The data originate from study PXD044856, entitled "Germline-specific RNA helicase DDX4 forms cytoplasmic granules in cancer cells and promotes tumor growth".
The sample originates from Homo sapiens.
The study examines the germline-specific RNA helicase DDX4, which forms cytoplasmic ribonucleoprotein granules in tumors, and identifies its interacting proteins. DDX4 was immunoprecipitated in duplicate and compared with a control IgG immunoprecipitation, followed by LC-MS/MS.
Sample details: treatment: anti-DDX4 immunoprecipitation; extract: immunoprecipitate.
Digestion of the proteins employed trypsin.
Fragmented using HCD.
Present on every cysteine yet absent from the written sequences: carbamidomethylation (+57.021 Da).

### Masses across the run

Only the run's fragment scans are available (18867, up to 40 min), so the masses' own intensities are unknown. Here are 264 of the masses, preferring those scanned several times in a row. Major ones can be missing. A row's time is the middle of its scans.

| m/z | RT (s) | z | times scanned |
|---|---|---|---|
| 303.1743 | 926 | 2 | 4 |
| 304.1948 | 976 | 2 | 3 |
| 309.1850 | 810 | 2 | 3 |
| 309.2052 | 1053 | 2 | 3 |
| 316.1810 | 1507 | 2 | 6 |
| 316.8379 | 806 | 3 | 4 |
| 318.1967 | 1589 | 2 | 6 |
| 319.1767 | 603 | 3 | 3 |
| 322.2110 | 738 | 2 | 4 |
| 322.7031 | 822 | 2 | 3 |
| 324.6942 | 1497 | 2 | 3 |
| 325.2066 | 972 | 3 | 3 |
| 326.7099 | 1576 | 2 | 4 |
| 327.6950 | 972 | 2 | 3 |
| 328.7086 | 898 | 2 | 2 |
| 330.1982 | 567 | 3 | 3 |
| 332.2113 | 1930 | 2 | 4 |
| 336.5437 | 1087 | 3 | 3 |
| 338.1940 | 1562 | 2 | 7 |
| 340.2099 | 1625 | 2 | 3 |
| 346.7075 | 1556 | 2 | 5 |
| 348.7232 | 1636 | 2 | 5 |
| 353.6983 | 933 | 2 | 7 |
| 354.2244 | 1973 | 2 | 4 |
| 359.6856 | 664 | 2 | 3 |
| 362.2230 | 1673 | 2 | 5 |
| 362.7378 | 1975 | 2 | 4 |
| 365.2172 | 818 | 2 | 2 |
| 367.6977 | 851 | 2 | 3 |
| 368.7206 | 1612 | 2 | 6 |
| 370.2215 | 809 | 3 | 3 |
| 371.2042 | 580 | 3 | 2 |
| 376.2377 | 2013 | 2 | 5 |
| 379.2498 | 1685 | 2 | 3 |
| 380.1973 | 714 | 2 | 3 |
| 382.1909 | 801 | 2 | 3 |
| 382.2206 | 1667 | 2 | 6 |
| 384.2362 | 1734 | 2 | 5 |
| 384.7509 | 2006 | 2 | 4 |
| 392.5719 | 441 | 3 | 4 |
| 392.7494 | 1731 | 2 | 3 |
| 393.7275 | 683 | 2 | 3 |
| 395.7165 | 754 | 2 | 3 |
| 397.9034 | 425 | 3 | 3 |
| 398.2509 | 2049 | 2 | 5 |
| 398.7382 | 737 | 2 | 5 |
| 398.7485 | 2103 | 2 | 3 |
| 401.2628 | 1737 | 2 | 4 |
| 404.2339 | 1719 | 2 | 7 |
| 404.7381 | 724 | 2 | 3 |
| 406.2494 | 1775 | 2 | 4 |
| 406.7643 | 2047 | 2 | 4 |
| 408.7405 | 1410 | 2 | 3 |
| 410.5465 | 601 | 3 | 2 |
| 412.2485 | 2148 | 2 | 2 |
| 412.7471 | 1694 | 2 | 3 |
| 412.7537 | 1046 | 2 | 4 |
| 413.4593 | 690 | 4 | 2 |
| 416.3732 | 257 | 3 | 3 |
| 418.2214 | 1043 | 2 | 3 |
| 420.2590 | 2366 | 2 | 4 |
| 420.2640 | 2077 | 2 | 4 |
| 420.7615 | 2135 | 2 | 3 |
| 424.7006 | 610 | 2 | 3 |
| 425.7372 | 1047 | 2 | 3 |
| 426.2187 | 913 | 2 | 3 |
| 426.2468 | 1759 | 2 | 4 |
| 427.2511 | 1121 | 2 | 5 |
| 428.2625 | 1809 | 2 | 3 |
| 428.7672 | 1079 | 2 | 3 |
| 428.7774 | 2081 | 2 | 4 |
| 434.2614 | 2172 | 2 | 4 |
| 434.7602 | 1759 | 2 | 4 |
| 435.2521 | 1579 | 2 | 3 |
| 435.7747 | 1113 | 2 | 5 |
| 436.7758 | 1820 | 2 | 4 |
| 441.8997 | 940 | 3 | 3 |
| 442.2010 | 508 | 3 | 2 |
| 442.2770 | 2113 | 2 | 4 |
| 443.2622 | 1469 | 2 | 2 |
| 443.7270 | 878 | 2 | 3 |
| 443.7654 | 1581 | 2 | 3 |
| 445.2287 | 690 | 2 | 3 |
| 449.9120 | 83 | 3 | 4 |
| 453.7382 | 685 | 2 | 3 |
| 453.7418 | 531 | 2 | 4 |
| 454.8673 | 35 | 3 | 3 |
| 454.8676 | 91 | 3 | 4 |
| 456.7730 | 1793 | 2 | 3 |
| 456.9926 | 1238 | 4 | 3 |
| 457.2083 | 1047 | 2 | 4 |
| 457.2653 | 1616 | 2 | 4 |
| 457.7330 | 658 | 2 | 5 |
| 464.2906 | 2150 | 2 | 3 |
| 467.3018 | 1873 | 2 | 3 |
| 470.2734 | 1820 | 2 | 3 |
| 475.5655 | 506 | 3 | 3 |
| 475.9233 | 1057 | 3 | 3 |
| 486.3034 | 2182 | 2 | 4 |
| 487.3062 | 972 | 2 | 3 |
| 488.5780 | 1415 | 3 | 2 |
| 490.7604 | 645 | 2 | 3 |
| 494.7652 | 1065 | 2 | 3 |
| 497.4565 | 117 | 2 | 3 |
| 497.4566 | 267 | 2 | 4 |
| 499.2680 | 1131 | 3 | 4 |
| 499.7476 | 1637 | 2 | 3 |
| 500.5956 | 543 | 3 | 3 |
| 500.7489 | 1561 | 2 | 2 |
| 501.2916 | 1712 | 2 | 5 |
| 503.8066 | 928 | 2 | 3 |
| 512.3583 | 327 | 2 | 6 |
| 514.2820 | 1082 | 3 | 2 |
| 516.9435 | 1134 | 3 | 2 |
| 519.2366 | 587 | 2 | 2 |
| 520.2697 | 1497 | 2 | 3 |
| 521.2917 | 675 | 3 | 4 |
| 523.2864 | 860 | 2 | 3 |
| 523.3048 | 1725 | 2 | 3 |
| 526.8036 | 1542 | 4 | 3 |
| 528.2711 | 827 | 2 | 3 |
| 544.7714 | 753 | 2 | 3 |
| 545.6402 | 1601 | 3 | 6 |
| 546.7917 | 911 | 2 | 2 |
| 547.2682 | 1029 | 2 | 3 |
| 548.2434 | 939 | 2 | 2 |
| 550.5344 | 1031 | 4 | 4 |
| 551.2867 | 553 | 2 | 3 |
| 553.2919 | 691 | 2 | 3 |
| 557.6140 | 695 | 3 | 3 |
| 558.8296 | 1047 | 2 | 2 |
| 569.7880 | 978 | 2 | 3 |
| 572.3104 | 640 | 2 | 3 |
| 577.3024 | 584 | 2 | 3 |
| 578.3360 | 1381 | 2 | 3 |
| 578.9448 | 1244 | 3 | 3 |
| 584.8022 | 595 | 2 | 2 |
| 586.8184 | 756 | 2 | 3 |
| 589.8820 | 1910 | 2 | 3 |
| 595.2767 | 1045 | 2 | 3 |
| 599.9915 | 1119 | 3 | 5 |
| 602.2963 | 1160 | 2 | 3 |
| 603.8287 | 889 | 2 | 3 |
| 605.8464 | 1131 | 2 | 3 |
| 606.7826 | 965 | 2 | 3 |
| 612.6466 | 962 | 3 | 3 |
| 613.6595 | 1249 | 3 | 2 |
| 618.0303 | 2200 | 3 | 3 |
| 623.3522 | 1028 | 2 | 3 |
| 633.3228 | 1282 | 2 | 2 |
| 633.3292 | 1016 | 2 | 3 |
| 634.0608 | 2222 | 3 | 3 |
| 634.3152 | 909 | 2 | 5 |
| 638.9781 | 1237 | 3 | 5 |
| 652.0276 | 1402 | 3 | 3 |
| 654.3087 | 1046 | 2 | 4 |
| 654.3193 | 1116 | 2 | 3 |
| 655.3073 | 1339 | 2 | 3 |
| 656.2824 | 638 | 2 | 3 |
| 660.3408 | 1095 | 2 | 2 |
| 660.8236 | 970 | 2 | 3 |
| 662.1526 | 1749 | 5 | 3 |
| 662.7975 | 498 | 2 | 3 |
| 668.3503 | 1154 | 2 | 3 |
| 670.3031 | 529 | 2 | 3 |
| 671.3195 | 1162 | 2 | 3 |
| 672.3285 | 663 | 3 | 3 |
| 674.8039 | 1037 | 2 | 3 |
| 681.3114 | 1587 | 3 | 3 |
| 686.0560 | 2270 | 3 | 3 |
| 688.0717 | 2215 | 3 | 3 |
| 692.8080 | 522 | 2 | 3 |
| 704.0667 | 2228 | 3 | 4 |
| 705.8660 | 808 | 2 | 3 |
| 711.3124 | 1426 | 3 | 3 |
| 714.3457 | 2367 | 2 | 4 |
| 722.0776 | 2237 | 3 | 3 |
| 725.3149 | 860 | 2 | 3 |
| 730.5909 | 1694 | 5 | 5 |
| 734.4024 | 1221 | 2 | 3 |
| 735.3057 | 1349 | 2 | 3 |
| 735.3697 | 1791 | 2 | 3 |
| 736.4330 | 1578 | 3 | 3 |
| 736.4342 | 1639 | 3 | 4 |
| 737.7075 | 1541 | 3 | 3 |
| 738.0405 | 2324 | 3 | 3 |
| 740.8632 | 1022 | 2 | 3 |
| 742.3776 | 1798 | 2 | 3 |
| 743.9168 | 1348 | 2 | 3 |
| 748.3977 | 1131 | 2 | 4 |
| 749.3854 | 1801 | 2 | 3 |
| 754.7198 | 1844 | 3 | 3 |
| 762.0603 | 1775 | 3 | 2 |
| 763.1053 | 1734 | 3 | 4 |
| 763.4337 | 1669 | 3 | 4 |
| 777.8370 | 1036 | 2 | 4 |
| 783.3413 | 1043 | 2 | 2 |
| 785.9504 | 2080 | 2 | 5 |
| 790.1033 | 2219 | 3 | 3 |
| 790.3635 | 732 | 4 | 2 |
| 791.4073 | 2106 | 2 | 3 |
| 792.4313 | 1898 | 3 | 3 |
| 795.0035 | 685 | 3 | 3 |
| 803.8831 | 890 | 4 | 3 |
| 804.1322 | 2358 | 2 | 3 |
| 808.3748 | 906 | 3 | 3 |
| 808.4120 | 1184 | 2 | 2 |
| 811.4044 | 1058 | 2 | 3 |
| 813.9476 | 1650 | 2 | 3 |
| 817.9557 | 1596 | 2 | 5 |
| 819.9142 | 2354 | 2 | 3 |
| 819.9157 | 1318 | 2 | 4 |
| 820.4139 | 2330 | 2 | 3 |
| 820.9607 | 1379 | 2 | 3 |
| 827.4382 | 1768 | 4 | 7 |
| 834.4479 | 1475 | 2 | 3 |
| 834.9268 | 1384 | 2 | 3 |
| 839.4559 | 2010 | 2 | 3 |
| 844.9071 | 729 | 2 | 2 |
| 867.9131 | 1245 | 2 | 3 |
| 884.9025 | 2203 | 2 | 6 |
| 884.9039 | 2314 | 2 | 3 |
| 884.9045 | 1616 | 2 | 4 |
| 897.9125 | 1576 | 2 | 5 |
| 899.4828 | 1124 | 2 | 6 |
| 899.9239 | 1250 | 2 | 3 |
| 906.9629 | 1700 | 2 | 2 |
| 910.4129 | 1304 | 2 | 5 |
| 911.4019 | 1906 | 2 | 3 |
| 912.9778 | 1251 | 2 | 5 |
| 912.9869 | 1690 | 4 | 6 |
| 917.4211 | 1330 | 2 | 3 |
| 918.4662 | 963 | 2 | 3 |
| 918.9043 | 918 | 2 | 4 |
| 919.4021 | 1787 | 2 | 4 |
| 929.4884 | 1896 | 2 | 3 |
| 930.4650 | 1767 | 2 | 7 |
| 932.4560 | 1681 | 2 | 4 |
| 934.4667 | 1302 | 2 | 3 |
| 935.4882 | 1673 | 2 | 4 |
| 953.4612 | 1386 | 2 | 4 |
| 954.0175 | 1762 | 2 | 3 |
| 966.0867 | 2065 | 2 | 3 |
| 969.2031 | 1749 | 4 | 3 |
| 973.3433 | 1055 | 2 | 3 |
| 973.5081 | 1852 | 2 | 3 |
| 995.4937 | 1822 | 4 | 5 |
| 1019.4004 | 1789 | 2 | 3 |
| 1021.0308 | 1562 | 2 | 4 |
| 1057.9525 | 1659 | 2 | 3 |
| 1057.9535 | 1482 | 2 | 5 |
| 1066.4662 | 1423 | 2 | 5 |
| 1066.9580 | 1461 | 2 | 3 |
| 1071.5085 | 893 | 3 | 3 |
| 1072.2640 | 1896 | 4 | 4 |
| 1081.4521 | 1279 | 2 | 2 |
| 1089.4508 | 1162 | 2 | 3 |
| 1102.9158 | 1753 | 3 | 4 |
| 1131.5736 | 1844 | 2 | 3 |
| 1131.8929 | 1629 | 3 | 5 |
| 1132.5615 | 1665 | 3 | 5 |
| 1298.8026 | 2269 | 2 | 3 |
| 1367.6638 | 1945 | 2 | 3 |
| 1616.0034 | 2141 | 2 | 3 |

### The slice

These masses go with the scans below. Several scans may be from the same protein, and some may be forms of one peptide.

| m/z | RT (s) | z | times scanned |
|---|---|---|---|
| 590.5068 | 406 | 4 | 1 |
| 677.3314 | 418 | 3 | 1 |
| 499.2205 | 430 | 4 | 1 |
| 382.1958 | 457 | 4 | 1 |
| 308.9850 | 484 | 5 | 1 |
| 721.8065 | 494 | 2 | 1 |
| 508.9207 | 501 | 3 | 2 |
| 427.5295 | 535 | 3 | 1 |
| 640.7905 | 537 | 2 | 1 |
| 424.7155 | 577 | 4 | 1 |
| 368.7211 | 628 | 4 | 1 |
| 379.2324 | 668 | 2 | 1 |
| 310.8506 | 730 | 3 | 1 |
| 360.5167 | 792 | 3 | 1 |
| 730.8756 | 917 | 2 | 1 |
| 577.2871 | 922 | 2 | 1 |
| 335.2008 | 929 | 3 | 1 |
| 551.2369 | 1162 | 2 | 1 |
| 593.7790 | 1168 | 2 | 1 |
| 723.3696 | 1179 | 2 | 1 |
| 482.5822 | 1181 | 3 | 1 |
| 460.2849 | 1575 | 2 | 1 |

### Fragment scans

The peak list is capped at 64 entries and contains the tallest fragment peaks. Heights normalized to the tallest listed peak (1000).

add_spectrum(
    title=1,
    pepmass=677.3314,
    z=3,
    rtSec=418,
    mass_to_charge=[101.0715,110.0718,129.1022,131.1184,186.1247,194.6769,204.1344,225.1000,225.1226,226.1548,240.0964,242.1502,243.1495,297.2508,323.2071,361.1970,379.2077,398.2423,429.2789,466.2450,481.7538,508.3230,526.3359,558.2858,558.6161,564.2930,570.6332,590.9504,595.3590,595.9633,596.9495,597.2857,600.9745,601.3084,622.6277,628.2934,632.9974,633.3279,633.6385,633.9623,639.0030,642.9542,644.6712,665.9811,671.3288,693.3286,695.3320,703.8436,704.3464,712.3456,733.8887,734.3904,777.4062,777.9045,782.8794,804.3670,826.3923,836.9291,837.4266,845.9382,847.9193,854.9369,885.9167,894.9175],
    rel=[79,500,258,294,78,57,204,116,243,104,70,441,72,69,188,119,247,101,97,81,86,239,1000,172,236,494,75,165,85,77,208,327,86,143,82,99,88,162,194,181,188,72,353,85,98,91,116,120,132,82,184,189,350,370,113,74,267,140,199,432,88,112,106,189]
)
Peptide candidates:
- LQHSGSTNKQQQS(ph)PPKGK - 0.90
From: Probable helicase with zinc finger domain (HELZ, P42694)
Assignments: 101.0715: imm(Q), 110.0718: imm(H), 129.1022: y1-H2O, 186.1247: y2-H2O, 204.1344: y2, 225.1000: internal-HS, 225.1226: b2-NH3, 226.1548: internal-PK, 242.1502: b2, 323.2071: internal-PPK, 361.1970: b3-H2O, 379.2077: b3, 429.2789: y4, 466.2450: b4, 526.3359: y5, 595.3590: y6-H3PO4, 596.9495: y16^3, 597.2857: y16^3 M+1, 644.6712: parent-H3PO4^3, 671.3288: parent-H2O^3, 693.3286: y6, 703.8436: b13-H3PO4^2, 704.3464: b13-H3PO4^2 M+1, 733.8887: y14-H3PO4^2, 734.3904: y14-H3PO4^2 M+1, 777.4062: y15-H3PO4^2, 777.9045: y15-H3PO4^2 M+1, 782.8794: y14^2, 804.3670: y7-NH3, 826.3923: y15^2, 845.9382: y16-H3PO4^2, 885.9167: y16-H2O^2, 894.9175: y16^2

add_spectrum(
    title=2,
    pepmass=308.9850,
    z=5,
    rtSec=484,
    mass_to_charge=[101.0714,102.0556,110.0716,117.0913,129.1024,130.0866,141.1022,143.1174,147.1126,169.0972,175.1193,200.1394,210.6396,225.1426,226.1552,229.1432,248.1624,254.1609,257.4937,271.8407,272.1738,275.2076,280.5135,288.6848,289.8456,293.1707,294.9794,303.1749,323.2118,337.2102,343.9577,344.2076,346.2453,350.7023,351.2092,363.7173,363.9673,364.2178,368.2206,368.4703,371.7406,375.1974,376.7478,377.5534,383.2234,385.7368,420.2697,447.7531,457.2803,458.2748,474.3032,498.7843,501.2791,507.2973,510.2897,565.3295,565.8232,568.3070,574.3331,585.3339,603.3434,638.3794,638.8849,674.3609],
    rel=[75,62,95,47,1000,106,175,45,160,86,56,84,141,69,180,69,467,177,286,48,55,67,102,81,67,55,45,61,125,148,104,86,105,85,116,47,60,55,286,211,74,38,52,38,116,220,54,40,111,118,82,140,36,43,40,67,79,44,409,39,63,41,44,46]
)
Peptide candidates:
- APPKPRPPPEQAKK - 0.99
From: Probable helicase with zinc finger domain (HELZ, P42694)
Assignments: 101.0714: imm(Q), 102.0556: imm(E), 129.1024: y1-H2O, 130.0866: y1-NH3, 141.1022: a2, 147.1126: y1, 169.0972: b2, 229.1432: y4-NH3^2, 275.2076: y2, 293.1707: y5-H2O^2, 346.2453: y3, 350.7023: y6^2, 364.2178: b7-NH3^2, 383.2234: y10^3, 447.7531: y8^2, 457.2803: y4-NH3, 458.2748: y12^3, 474.3032: y4, 565.3295: y10-H2O^2, 565.8232: y10-NH3^2, 574.3331: y10^2, 585.3339: y5-H2O, 603.3434: y5, 638.3794: y11^2, 638.8849: y11^2 M+1, 674.3609: internal-PRPPPE

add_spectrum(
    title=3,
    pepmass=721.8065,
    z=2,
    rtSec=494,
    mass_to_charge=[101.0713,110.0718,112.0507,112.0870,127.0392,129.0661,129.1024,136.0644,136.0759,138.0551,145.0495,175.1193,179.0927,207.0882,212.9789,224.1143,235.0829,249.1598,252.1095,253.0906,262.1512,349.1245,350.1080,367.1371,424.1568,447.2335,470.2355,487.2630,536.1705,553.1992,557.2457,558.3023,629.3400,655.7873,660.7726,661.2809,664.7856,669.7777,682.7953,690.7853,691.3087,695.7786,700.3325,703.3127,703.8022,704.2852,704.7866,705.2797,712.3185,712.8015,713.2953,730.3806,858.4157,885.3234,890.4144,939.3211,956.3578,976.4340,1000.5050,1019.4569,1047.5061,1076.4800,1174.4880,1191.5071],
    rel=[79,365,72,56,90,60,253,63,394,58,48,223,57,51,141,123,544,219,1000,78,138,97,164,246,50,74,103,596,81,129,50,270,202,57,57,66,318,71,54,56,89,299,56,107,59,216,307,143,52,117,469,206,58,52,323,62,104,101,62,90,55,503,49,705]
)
Peptide candidates:
- NHDGECTAAPTNR - 0.99
From: Nuclear pore complex protein Nup160 (NUP160, Q12769)
Assignments: 110.0718: imm(H), 112.0870: imm(R-NH3), 175.1193: y1, 224.1143: a2, 235.0829: b2-NH3, 252.1095: b2, 349.1245: b3-H2O, 350.1080: b3-NH3, 367.1371: b3, 424.1568: b4, 470.2355: y4-NH3, 487.2630: y4, 536.1705: b5-NH3, 553.1992: b5, 558.3023: y5, 629.3400: y6, 655.7873: y12-H2O^2, 664.7856: y12^2, 712.8015: parent-H2O^2, 713.2953: parent-NH3^2, 730.3806: y7, 885.3234: b8, 890.4144: y8, 939.3211: b9-NH3, 956.3578: b9, 1019.4569: y9, 1076.4800: y10, 1174.4880: y11-NH3, 1191.5071: y11

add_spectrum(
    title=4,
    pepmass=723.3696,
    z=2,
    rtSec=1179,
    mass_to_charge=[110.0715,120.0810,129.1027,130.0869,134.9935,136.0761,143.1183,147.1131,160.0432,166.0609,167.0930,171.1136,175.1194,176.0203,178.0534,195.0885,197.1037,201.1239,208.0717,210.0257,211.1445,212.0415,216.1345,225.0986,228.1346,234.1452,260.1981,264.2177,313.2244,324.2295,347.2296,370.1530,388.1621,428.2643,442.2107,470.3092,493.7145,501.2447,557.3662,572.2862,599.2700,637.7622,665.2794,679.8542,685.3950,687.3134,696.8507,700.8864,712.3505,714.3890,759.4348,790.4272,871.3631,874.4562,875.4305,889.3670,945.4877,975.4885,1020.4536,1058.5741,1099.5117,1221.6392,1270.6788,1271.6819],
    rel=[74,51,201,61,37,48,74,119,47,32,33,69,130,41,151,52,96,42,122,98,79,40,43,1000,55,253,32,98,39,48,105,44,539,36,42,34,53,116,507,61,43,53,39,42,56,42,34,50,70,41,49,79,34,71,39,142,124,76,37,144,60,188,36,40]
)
Peptide candidates:
- SHYLADSDPLISK - 0.99
From: Actin-binding LIM protein 3 (ABLIM3, O94929)
Assignments: 110.0715: imm(H), 129.1027: y1-H2O, 130.0869: y1-NH3, 136.0761: imm(Y), 147.1131: y1, 197.1037: a2, 201.1239: internal-IS, 211.1445: internal-PL, 216.1345: y2-H2O, 225.0986: b2, 234.1452: y2, 324.2295: internal-PLI, 347.2296: y3, 370.1530: b3-H2O, 388.1621: b3, 493.7145: b9^2, 501.2447: b4, 557.3662: y5, 572.2862: b5, 679.8542: y12^2, 687.3134: b6, 759.4348: y7, 871.3631: b8-H2O, 874.4562: y8, 889.3670: b8, 945.4877: y9, 1058.5741: y10, 1099.5117: b10, 1221.6392: y11

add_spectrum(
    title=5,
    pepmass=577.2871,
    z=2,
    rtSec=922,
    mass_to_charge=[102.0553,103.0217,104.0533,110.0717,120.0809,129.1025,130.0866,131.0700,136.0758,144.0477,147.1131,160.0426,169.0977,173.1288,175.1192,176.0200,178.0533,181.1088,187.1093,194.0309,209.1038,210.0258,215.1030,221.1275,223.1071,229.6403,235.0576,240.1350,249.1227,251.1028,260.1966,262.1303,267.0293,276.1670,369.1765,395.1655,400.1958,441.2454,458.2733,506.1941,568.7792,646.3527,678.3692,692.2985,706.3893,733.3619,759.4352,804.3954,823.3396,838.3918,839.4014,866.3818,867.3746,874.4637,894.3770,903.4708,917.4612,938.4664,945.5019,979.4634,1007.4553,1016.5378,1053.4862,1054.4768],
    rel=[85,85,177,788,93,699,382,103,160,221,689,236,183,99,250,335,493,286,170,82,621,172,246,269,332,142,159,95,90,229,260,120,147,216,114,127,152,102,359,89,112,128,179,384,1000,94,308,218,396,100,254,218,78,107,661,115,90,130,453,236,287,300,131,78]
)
Peptide candidates:
- RQDYEMALK - 0.99
From: Probable helicase with zinc finger domain (HELZ, P42694)
Assignments: 102.0553: imm(E), 104.0533: imm(M), 129.1025: y1-H2O, 130.0866: y1-NH3, 136.0758: imm(Y), 147.1131: y1, 260.1966: y2, 369.1765: y6-NH3^2, 400.1958: b3, 568.7792: parent-NH3^2, 692.2985: b5, 823.3396: b6, 866.3818: a7, 894.3770: b7, 979.4634: y8-H2O, 1007.4553: b8

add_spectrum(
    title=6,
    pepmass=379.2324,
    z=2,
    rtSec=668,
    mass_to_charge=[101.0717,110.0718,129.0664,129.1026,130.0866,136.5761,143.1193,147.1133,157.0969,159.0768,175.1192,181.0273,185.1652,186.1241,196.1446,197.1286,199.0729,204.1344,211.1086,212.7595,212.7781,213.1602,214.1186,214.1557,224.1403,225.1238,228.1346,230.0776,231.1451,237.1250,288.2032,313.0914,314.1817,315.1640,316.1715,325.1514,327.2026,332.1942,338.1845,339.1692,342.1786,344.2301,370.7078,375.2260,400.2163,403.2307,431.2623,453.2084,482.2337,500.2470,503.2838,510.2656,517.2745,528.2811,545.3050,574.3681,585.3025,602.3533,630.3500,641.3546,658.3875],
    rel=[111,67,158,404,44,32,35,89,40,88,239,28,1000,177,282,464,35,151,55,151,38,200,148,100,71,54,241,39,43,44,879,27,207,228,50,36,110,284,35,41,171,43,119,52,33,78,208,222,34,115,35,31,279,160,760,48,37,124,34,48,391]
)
Peptide candidates:
- VLNVQGK - 0.99
From: Probable helicase with zinc finger domain (HELZ, P42694)
Assignments: 101.0717: imm(Q), 129.1026: y1-H2O, 130.0866: y1-NH3, 147.1133: y1, 185.1652: a2, 186.1241: y2-H2O, 204.1344: y2, 213.1602: b2, 314.1817: y3-H2O, 315.1640: y3-NH3, 327.2026: b3, 332.1942: y3, 342.1786: internal-NVQ, 431.2623: y4, 528.2811: y5-NH3, 545.3050: y5, 658.3875: y6

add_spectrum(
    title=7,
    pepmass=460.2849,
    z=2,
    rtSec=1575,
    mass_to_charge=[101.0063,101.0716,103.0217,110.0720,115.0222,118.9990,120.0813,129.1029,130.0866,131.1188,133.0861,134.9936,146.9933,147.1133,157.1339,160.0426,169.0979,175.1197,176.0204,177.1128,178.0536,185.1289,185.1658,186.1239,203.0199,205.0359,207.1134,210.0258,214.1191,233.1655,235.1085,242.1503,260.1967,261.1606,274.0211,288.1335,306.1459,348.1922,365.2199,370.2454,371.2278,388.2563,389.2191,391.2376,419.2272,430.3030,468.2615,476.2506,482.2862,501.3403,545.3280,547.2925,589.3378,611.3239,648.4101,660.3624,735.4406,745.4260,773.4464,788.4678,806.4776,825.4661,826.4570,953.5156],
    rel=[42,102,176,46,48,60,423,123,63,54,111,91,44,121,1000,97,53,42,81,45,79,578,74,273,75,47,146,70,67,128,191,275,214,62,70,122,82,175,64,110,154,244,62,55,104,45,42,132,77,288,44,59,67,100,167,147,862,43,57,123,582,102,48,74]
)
Peptide candidates:
- IASFLQLK - 0.99
From: Probable helicase with zinc finger domain (HELZ, P42694)
Assignments: 101.0716: imm(Q), 120.0813: imm(F), 129.1029: y1-H2O, 130.0866: y1-NH3, 147.1133: y1, 157.1339: a2, 185.1289: b2, 207.1134: internal-SF-CO, 233.1655: internal-FL-CO, 235.1085: internal-SF, 242.1503: internal-LQ, 260.1967: y2, 261.1606: internal-FL, 288.1335: internal-ASF-H2O, 306.1459: internal-ASF, 348.1922: internal-SFL, 370.2454: y3-H2O, 371.2278: y3-NH3, 388.2563: y3, 389.2191: internal-FLQ, 391.2376: a4, 419.2272: b4, 476.2506: internal-SFLQ, 501.3403: y4, 648.4101: y5, 735.4406: y6, 788.4678: y7-H2O, 806.4776: y7

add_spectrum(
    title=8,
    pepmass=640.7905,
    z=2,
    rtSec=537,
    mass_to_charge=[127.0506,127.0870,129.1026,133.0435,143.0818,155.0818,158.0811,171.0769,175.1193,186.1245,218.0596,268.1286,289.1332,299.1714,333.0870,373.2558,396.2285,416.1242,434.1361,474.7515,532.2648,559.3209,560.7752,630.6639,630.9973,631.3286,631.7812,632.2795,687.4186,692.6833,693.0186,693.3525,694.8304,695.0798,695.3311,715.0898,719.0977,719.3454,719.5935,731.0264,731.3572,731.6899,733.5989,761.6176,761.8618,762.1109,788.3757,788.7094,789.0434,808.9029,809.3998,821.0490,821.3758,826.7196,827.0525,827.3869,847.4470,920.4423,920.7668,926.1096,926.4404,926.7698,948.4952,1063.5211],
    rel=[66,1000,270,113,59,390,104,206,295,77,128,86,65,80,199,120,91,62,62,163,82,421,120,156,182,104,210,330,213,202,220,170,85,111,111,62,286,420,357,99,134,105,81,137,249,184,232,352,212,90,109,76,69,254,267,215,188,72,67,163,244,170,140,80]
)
Peptide candidates:
- CGDTCKGEVVR - 0.99
From: Actin-binding LIM protein 3 (ABLIM3, O94929)
Assignments: 133.0435: a1, 175.1193: y1, 218.0596: b2, 333.0870: b3, 373.2558: y3, 416.1242: b4-H2O, 434.1361: b4, 474.7515: y8^2, 532.2648: y9^2, 559.3209: y5, 560.7752: y10^2, 631.7812: parent-H2O^2, 632.2795: parent-NH3^2, 687.4186: y6, 847.4470: y7, 948.4952: y8, 1063.5211: y9

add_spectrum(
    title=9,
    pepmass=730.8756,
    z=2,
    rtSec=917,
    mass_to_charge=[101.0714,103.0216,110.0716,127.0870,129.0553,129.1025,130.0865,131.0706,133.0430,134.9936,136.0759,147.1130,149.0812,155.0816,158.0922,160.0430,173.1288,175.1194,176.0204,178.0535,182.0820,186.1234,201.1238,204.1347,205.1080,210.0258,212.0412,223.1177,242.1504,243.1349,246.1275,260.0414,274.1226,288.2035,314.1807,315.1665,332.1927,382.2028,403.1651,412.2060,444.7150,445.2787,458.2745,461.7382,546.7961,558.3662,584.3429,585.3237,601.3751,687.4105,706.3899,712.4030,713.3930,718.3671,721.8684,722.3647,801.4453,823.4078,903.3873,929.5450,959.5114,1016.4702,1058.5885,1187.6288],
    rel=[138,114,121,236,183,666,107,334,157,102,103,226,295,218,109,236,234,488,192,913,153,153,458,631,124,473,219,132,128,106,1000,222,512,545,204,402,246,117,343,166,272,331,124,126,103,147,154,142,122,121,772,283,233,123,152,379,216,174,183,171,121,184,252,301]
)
Peptide candidates:
- CLEEKNEILQGK - 0.99
From: Nuclear mitotic apparatus protein 1 (NUMA1, Q14980)
Assignments: 101.0714: imm(Q), 129.1025: y1-H2O, 130.0865: y1-NH3, 133.0430: a1, 147.1130: y1, 186.1234: y2-H2O, 204.1347: y2, 246.1275: a2, 274.1226: b2, 314.1807: y3-H2O, 315.1665: y3-NH3, 332.1927: y3, 403.1651: b3, 445.2787: y4, 558.3662: y5, 687.4105: y6, 721.8684: parent-H2O^2, 722.3647: parent-NH3^2, 801.4453: y7, 903.3873: b7, 929.5450: y8, 1016.4702: b8, 1058.5885: y9, 1187.6288: y10

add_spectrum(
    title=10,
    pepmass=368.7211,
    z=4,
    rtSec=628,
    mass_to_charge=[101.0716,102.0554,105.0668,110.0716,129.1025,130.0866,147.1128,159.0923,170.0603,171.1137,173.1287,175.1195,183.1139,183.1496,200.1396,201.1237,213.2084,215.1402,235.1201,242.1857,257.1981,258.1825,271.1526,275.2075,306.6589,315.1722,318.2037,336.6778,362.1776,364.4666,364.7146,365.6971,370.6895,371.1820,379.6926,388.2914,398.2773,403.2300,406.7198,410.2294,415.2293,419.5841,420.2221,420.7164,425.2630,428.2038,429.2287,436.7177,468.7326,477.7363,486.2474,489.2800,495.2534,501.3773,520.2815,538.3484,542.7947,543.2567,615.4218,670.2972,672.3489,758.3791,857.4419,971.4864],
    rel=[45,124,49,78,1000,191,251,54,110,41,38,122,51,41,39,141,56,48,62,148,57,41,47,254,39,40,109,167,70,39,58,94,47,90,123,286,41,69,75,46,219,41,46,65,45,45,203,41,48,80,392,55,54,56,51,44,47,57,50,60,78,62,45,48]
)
Peptide candidates:
- GLPSGM(ox)KGLNLLKK - 0.25
- GLP(ox)SGMKGLNLLKK - 0.15
- something unlisted - 0.60
From: CD180 antigen (CD180, Q99467), if the peptide is right
Assignments (first sequence): 129.1025: y1-H2O, 130.0866: y1-NH3, 147.1128: y1, 171.1137: b2, 257.1981: y2-H2O, 258.1825: y2-NH3, 275.2075: y2, 364.4666: parent-NH3^4, 364.7146: parent-NH3^4 M+1, 388.2914: y3, 420.2221: b9-H2O^2, 420.7164: b9-NH3^2, 429.2287: b9^2, 477.7363: b10-NH3^2, 486.2474: b10^2, 495.2534: b6-CH4SO, 501.3773: y4, 542.7947: b11^2, 615.4218: y5, 857.4419: b9, 971.4864: b10

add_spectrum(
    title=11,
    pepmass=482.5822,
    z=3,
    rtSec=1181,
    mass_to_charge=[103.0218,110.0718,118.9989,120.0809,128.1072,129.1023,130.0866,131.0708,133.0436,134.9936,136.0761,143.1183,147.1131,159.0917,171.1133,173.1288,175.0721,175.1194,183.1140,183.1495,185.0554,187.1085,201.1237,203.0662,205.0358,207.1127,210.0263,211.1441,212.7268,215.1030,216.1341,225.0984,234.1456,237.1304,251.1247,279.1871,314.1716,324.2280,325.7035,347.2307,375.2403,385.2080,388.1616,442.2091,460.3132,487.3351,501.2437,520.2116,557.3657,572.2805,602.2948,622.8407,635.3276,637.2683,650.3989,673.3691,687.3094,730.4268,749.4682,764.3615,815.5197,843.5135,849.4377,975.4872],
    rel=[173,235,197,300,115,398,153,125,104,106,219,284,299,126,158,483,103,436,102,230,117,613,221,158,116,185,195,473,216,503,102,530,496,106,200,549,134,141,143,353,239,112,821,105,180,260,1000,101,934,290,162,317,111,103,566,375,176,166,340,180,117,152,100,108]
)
The same neutral mass as scan 4, at another charge and at about the same time. The peaks in common include scan 4's b3, b4, b5, b6, y1, y2, y3 and y5.
Peptide candidates:
- SHYLADSDPLISK - 0.99
From: Actin-binding LIM protein 3 (ABLIM3, O94929)
Assignments: 110.0718: imm(H), 129.1023: y1-H2O, 130.0866: y1-NH3, 136.0761: imm(Y), 147.1131: y1, 216.1341: y2-H2O, 225.0984: b2, 234.1456: y2, 251.1247: b4^2, 279.1871: y5^2, 324.2280: internal-PLI, 347.2307: y3, 388.1616: b3, 460.3132: y4, 501.2437: b4, 557.3657: y5, 572.2805: b5, 687.3094: b6

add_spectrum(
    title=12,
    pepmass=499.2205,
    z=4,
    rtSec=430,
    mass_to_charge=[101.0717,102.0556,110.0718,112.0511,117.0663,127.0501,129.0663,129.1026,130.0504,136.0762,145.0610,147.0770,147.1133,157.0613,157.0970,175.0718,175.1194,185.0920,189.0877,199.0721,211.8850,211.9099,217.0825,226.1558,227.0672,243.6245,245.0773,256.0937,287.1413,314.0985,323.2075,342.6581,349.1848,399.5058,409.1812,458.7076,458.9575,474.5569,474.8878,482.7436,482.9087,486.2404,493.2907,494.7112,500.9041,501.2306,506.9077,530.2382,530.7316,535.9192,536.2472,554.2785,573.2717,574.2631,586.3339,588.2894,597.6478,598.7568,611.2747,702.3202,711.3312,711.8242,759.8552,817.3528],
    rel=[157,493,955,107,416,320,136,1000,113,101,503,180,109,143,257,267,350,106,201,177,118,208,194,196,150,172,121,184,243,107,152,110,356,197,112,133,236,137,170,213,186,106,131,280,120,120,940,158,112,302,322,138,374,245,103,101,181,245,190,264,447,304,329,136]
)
Peptide candidates:
- GSEDSPPKHAGNN(deam)ESHSSR - 0.90
- GSEDSPPKHAGN(deam)NESHSSR - 0.05
From: Phosphatidylserine synthase 1 (PTDSS1, P48651)
Assignments (first sequence): 101.0717: internal-AG-CO, 102.0556: imm(E), 110.0718: imm(H), 117.0663: a2, 127.0501: b2-H2O, 129.0663: internal-AG, 145.0610: b2, 147.0770: internal-SS-CO, 157.0613: internal-SS-H2O, 157.0970: internal-SP-CO, 175.0718: internal-SS, 175.1194: y1, 185.0920: internal-SP, 189.0877: internal-SE-CO, 199.0721: internal-SE-H2O, 217.0825: internal-SE, 226.1558: internal-PK, 227.0672: internal-ED-H2O, 243.6245: y4^2, 245.0773: internal-ED, 256.0937: b3-H2O, 287.1413: y5^2, 323.2075: internal-PPK, 342.6581: y6-H2O^2, 349.1848: y3, 399.5058: y11^3, 409.1812: y7^2, 474.5569: y13^3, 474.8878: y13^3 M+1, 486.2404: y4, 494.7112: y9^2, 506.9077: y14^3, 535.9192: y15^3, 573.2717: y5, 574.2631: y16^3, 598.7568: y11^2, 702.3202: y6, 711.3312: y13^2, 759.8552: y14^2, 817.3528: y7

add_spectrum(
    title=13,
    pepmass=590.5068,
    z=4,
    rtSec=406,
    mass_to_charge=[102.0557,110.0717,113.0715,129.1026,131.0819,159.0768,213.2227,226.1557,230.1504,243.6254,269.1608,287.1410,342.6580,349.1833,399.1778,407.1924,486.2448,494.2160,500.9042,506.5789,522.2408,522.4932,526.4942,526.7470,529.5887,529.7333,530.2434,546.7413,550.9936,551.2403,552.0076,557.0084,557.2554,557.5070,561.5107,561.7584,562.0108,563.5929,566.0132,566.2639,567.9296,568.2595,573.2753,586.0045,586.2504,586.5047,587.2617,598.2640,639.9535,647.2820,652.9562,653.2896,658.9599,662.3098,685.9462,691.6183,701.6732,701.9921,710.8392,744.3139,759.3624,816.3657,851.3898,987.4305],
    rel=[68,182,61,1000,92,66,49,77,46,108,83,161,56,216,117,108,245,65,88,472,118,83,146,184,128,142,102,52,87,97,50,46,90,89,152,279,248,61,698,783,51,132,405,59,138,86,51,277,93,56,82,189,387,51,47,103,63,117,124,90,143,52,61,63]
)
Relative to scan 12, this peptide measures about 365.15 Da heavier. Shared peaks include that scan's y3, y4, y4^2, y5 and y5^2.
Peptide candidates:
- GTKGSEDS(ph)PPKHAGNNESHSSR - 0.95
From: Phosphatidylserine synthase 1 (PTDSS1, P48651)
Assignments: 102.0557: imm(E), 110.0717: imm(H), 131.0819: a2, 159.0768: b2, 226.1557: internal-PK, 230.1504: internal-TK, 243.6254: y4^2, 269.1608: b3-H2O, 287.1410: y5^2, 342.6580: y6-H2O^2, 349.1833: y3, 399.1778: y11^3, 486.2448: y4, 494.2160: y9^2, 506.5789: y14^3, 529.7333: y10^2, 550.9936: y20^4, 551.2403: y20^4 M+1, 566.0132: parent-H3PO4^4, 566.2639: parent-H3PO4^4 M+1, 573.2753: y5, 586.0045: parent-H2O^4, 586.2504: parent-NH3^4, 586.5047: parent-NH3^4 M+1, 598.2640: y11^2, 662.3098: y12^2, 691.6183: y19^3, 710.8392: y13^2, 744.3139: b8-H3PO4, 759.3624: y14^2, 816.3657: y7, 851.3898: y16-H3PO4^2, 987.4305: y9

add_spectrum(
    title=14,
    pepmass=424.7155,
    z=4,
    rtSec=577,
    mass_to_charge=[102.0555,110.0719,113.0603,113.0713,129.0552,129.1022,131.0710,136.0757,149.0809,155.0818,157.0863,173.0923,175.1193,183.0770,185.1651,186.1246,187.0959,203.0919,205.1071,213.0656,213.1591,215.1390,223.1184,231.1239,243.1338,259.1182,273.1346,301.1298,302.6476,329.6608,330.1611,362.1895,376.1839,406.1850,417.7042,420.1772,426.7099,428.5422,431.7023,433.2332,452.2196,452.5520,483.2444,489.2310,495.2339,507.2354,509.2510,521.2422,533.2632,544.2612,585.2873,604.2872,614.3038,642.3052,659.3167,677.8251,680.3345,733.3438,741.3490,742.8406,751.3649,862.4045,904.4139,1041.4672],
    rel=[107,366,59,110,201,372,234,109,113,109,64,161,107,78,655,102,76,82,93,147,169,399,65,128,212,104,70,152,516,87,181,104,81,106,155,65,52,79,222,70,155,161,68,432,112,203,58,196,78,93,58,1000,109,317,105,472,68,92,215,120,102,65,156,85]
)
Peptide candidates:
- VLEAGGKHYHPTCAR - 0.99
From: Actin-binding LIM protein 3 (ABLIM3, O94929)
Assignments: 102.0555: imm(E), 110.0719: imm(H), 136.0757: imm(Y), 175.1193: y1, 185.1651: a2, 186.1246: internal-GK, 213.1591: b2, 215.1390: internal-LE-CO, 243.1338: internal-LE, 273.1346: internal-HY-CO, 301.1298: internal-HY, 302.6476: y5^2, 406.1850: y3, 428.5422: y11^3, 452.2196: y12^3, 452.5520: y12^3 M+1, 489.2310: y4-H2O, 495.2339: y13^3, 507.2354: y4, 521.2422: y8^2, 585.2873: y9^2, 604.2872: y5, 642.3052: y11^2, 677.8251: y12^2, 733.3438: y13-H2O^2, 741.3490: y6, 904.4139: y7, 1041.4672: y8

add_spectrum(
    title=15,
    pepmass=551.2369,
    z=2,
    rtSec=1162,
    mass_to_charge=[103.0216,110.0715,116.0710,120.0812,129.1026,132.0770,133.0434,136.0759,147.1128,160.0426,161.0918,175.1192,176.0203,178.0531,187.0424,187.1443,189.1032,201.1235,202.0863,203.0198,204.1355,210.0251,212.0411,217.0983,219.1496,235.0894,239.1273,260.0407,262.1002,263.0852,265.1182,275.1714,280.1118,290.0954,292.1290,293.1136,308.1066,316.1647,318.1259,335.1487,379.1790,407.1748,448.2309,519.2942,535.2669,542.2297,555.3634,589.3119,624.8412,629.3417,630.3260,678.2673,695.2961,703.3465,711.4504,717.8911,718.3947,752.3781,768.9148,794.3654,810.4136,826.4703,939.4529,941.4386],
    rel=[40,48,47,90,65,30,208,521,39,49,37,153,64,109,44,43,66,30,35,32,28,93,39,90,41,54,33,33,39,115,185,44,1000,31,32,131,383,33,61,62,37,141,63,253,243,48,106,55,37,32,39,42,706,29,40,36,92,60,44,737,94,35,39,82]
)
Peptide candidates:
- CFVCSLCR - 0.99
From: Actin-binding LIM protein 3 (ABLIM3, O94929)
Assignments: 120.0812: imm(F), 133.0434: a1, 175.1192: y1, 201.1235: internal-SL, 280.1118: a2, 290.0954: b2-H2O, 308.1066: b2, 318.1259: y2-NH3, 335.1487: y2, 379.1790: a3, 407.1748: b3, 448.2309: y3, 535.2669: y4, 542.2297: parent-H2O^2, 678.2673: y5-NH3, 695.2961: y5, 794.3654: y6, 941.4386: y7

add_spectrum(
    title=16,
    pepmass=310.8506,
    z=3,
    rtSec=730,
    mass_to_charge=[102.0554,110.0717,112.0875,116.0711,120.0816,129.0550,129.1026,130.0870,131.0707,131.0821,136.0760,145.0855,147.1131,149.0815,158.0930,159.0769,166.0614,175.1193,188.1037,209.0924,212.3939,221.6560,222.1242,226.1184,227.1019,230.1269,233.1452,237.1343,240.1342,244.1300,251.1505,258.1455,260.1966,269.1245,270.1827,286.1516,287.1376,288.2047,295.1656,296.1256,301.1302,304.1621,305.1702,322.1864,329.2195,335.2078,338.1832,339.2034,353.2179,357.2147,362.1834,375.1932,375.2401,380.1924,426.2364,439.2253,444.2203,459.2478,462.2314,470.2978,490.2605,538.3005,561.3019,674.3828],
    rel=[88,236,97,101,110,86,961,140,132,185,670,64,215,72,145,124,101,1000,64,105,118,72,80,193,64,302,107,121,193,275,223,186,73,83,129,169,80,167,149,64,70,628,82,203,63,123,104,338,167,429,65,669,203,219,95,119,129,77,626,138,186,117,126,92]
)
Peptide candidates:
- QKLADSLR - 0.90
- KINLSNNK - 0.05
Assignments (first sequence): 112.0875: imm(R-NH3), 158.0930: y1-NH3, 175.1193: y1, 240.1342: b2-NH3, 288.2047: y2, 305.1702: parent-NH3^3, 353.2179: b3-NH3, 375.2401: y3, 490.2605: y4, 538.3005: b5-H2O, 561.3019: y5, 674.3828: y6

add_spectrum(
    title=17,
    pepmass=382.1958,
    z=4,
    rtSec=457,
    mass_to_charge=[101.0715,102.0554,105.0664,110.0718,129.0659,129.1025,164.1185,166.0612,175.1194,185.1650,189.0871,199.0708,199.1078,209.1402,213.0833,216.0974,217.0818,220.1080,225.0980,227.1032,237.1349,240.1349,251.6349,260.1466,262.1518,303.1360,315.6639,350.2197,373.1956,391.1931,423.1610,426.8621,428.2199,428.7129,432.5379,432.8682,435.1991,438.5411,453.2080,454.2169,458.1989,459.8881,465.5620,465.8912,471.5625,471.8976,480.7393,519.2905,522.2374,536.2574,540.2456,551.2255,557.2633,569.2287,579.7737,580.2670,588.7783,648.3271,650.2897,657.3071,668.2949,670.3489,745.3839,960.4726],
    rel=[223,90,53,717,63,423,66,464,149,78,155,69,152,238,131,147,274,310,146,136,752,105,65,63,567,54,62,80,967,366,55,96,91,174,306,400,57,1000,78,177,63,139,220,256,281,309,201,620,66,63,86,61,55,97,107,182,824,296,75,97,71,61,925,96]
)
Peptide candidates:
- IVHSESQPEKESR - 0.99
From: Protein Shroom2 (SHROOM2, Q13796)
Assignments: 101.0715: imm(Q), 102.0554: imm(E), 110.0718: imm(H), 175.1194: y1, 185.1650: a2, 189.0871: internal-SE-CO, 199.0708: internal-SE-H2O, 199.1078: internal-PE-CO, 209.1402: internal-VH-CO, 216.0974: internal-SQ, 217.0818: internal-SE, 225.0980: internal-HS, 227.1032: internal-PE, 237.1349: internal-VH, 251.6349: y4-NH3^2, 260.1466: y4^2, 262.1518: y2, 315.6639: y5-H2O^2, 350.2197: b3, 373.1956: y6^2, 391.1931: y3, 428.2199: y7-H2O^2, 428.7129: y7-NH3^2, 438.5411: y11^3, 453.2080: internal-VHSE, 471.5625: y12^3, 471.8976: y12^3 M+1, 480.7393: y8^2, 519.2905: y4, 536.2574: y9-H2O^2, 579.7737: y10-H2O^2, 580.2670: y10-NH3^2, 588.7783: y10^2, 648.3271: y5, 657.3071: y11^2, 745.3839: y6, 960.4726: y8

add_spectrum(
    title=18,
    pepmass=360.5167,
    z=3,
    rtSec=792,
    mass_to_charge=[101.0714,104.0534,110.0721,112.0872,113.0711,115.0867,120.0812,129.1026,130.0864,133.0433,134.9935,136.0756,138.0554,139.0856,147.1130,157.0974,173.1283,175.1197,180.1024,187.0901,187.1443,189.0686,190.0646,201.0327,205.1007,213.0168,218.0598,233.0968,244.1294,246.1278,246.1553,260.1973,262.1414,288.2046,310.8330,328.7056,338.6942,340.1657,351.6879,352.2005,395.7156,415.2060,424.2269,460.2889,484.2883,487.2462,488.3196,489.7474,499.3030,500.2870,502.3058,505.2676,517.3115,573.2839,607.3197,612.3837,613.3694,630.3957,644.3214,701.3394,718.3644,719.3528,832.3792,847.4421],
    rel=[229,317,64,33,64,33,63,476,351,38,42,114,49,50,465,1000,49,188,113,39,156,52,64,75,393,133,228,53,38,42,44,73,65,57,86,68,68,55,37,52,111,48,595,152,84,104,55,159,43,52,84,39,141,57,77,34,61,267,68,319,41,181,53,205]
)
Peptide candidates:
- TMGCIRVDK - 0.99
From: AP-2 complex subunit beta (AP2B1, P63010) (or a close relative)
Assignments: 104.0534: imm(M), 112.0872: imm(R-NH3), 129.1026: y1-H2O, 130.0864: y1-NH3, 133.0433: imm(C(cam)), 147.1130: y1, 205.1007: a2, 233.0968: b2, 244.1294: y2-H2O, 262.1414: y2, 395.7156: y6^2, 424.2269: y7^2, 484.2883: internal-IRVD, 487.2462: internal-GCIR, 489.7474: y8^2, 499.3030: y4-H2O, 500.2870: y4-NH3, 517.3115: y4, 612.3837: y5-H2O, 613.3694: y5-NH3, 630.3957: y5, 847.4421: y7

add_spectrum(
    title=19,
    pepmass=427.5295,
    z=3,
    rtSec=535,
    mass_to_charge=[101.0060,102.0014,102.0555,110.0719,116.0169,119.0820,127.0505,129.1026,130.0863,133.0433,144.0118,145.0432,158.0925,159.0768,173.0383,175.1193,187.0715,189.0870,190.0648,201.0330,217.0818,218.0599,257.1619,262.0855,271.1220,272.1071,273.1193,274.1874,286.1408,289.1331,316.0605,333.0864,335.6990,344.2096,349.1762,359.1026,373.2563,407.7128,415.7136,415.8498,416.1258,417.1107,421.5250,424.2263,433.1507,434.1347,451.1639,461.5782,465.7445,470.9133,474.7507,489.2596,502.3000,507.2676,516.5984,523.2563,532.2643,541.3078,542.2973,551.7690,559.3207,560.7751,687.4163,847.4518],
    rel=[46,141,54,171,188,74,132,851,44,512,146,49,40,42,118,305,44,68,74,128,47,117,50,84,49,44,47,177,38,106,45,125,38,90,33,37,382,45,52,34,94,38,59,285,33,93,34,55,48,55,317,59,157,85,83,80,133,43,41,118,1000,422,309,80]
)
Same neutral mass as scan 8, in a different charge state and at about the same time. Shared peaks include that scan's y1, y3, y5, y6, y7, y8^2, y9^2 and y10^2.
Peptide candidates:
- CGDTCKGEVVR - 0.99
From: Actin-binding LIM protein 3 (ABLIM3, O94929)
Assignments: 102.0555: imm(E), 133.0433: a1, 158.0925: y1-NH3, 159.0768: internal-GE-CO, 175.1193: y1, 187.0715: internal-GE, 189.0870: internal-DT-CO, 190.0648: a2, 217.0818: internal-DT, 218.0599: b2, 257.1619: y2-NH3, 262.0855: internal-TC, 274.1874: y2, 286.1408: internal-GEV, 289.1331: internal-CK, 333.0864: b3, 335.6990: y6-NH3^2, 344.2096: y6^2, 373.2563: y3, 415.7136: y7-NH3^2, 416.1258: b4-H2O, 421.5250: parent-H2O^3, 424.2263: y7^2, 434.1347: b4, 465.7445: y8-H2O^2, 474.7507: y8^2, 502.3000: y4, 523.2563: y9-H2O^2, 532.2643: y9^2, 541.3078: y5-H2O, 542.2973: y5-NH3, 551.7690: y10-H2O^2, 559.3207: y5, 560.7751: y10^2, 687.4163: y6, 847.4518: y7

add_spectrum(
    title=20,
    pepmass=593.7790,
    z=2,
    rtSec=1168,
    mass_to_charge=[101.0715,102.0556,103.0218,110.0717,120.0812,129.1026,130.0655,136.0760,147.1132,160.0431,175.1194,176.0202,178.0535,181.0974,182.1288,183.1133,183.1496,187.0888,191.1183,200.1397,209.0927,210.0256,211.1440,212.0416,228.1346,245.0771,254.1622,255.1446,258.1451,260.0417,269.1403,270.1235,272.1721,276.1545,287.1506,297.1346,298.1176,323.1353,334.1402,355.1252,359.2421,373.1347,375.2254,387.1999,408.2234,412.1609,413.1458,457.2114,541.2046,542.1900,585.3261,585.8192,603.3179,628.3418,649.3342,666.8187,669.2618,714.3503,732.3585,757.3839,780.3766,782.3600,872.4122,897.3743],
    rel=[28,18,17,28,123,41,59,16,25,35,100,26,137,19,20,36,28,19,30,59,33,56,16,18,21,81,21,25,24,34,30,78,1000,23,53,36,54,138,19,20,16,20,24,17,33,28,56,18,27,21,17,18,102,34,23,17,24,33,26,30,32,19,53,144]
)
Peptide candidates:
- QWDEQLDPR - 0.99
From: Probable helicase with zinc finger domain (HELZ, P42694)
Assignments: 101.0715: a1, 102.0556: imm(E), 175.1194: y1, 245.0771: internal-DE, 254.1622: y2-H2O, 255.1446: y2-NH3, 272.1721: y2, 287.1506: a2, 297.1346: b2-H2O, 298.1176: b2-NH3, 355.1252: internal-DEQ-H2O, 373.1347: internal-DEQ, 387.1999: y3, 412.1609: b3-H2O, 413.1458: b3-NH3, 541.2046: b4-H2O, 542.1900: b4-NH3, 628.3418: y5, 669.2618: b5-H2O, 757.3839: y6, 872.4122: y7, 897.3743: b7-H2O

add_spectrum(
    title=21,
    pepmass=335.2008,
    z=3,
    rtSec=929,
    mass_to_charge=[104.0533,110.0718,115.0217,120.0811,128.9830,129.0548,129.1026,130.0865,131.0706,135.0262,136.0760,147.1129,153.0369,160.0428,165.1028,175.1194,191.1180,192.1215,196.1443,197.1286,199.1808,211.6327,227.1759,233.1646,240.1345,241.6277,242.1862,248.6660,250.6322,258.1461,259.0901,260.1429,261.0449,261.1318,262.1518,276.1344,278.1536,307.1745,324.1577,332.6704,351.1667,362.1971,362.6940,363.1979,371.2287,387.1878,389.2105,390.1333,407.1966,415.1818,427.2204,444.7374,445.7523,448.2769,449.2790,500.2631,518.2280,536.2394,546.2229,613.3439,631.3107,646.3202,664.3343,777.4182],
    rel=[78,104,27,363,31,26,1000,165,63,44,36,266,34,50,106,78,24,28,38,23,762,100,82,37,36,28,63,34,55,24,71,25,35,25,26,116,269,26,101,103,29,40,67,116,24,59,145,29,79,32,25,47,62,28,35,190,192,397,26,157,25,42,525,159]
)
Peptide candidates:
- LILKEEMK - 0.99
From: Actin-binding LIM protein 3 (ABLIM3, O94929)
Assignments: 104.0533: imm(M), 129.1026: y1-H2O, 130.0865: y1-NH3, 147.1129: y1, 199.1808: a2, 227.1759: b2, 240.1345: internal-KE-H2O, 242.1862: internal-LK, 258.1461: internal-KE, 260.1429: y2-H2O, 278.1536: y2, 324.1577: y5-NH3^2, 332.6704: y5^2, 371.2287: internal-LKE, 387.1878: internal-KEE, 389.2105: y6^2, 390.1333: internal-EEM, 407.1966: y3, 445.7523: y7^2, 518.2280: y4-H2O, 536.2394: y4, 646.3202: y5-H2O, 664.3343: y5, 777.4182: y6

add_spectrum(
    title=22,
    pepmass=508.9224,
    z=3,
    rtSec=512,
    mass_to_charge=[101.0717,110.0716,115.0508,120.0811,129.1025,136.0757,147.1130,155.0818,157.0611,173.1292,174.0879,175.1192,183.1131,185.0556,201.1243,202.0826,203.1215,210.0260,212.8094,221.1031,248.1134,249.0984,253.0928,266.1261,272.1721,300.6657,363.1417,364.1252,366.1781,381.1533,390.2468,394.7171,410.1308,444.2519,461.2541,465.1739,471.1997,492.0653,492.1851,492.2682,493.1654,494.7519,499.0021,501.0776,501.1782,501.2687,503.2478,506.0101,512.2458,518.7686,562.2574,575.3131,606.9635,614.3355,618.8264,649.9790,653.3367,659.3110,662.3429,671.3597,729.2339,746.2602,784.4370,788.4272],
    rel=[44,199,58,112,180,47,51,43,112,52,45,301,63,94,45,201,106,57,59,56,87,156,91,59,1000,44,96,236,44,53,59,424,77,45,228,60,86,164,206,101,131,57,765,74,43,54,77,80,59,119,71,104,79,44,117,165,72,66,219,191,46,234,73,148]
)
Peptide candidates:
- SNSSIDHLGSHSKR - 0.99
From: Protein Shroom2 (SHROOM2, Q13796)
Assignments: 110.0716: imm(H), 174.0879: a2, 175.1192: y1, 185.0556: b2-NH3, 202.0826: b2, 366.1781: internal-IDH, 390.2468: y3, 461.2541: y8^2, 503.2478: parent-NH3^3, 518.7686: y9^2, 575.3131: y10^2, 614.3355: y5, 618.8264: y11^2, 662.3429: y12^2, 671.3597: y6, 784.4370: y7

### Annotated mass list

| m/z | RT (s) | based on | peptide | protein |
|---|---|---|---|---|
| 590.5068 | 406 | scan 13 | GTKGSEDS(ph)PPKHAGNNESHSSR | PTDSS1 |
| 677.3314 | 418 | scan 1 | LQHSGSTNKQQQS(ph)PPKGK | HELZ |
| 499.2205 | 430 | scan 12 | GSEDSPPKHAGNN(deam)ESHSSR (site uncertain) | PTDSS1 |
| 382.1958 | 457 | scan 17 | IVHSESQPEKESR | SHROOM2 |
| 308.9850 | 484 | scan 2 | APPKPRPPPEQAKK | HELZ |
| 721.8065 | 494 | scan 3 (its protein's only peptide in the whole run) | NHDGECTAAPTNR | NUP160 (rests on one peptide) |
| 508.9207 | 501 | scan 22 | SNSSIDHLGSHSKR | SHROOM2 |
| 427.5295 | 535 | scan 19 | CGDTCKGEVVR | ABLIM3 |
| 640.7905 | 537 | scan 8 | CGDTCKGEVVR | ABLIM3 |
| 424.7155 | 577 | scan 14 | VLEAGGKHYHPTCAR | ABLIM3 |
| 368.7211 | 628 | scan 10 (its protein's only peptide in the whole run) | GLPSGM(ox)KGLNLLKK (only a guess) | CD180, if the peptide is right (rests on one peptide) |
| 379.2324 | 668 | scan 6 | VLNVQGK | HELZ |
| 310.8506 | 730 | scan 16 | QKLADSLR | - |
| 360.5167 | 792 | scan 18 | TMGCIRVDK | AP2B1 (or a close relative) |
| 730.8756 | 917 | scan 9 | CLEEKNEILQGK | NUMA1 |
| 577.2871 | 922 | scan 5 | RQDYEMALK | HELZ |
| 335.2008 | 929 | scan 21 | LILKEEMK | ABLIM3 |
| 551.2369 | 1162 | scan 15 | CFVCSLCR | ABLIM3 |
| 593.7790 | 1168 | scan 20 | QWDEQLDPR | HELZ |
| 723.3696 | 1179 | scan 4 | SHYLADSDPLISK | ABLIM3 |
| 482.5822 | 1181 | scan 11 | SHYLADSDPLISK | ABLIM3 |
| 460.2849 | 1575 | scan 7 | IASFLQLK | HELZ |

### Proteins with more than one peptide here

- Scans 1, 2, 5, 6, 7 and 20: 6 peptides of Probable helicase with zinc finger domain (HELZ, P42694). These scans cover residues 19-27, 64-71, 633-641, 980-986, 1114-1131 and 1902-1915 of its 1942 residues.
- Scans 4, 8, 11, 14, 15, 19 and 21: 5 peptides of Actin-binding LIM protein 3 (ABLIM3, O94929). These scans cover residues 26-36, 105-112, 221-235, 525-532 and 570-582 of its 683 residues.
- Scans 12 and 13: 2 peptides of Phosphatidylserine synthase 1 (PTDSS1, P48651). These scans cover residues 435-456 of its 473 residues.
- Scans 17 and 22: 2 peptides of Protein Shroom2 (SHROOM2, Q13796). These scans cover residues 193-206 and 1214-1226 of its 1616 residues.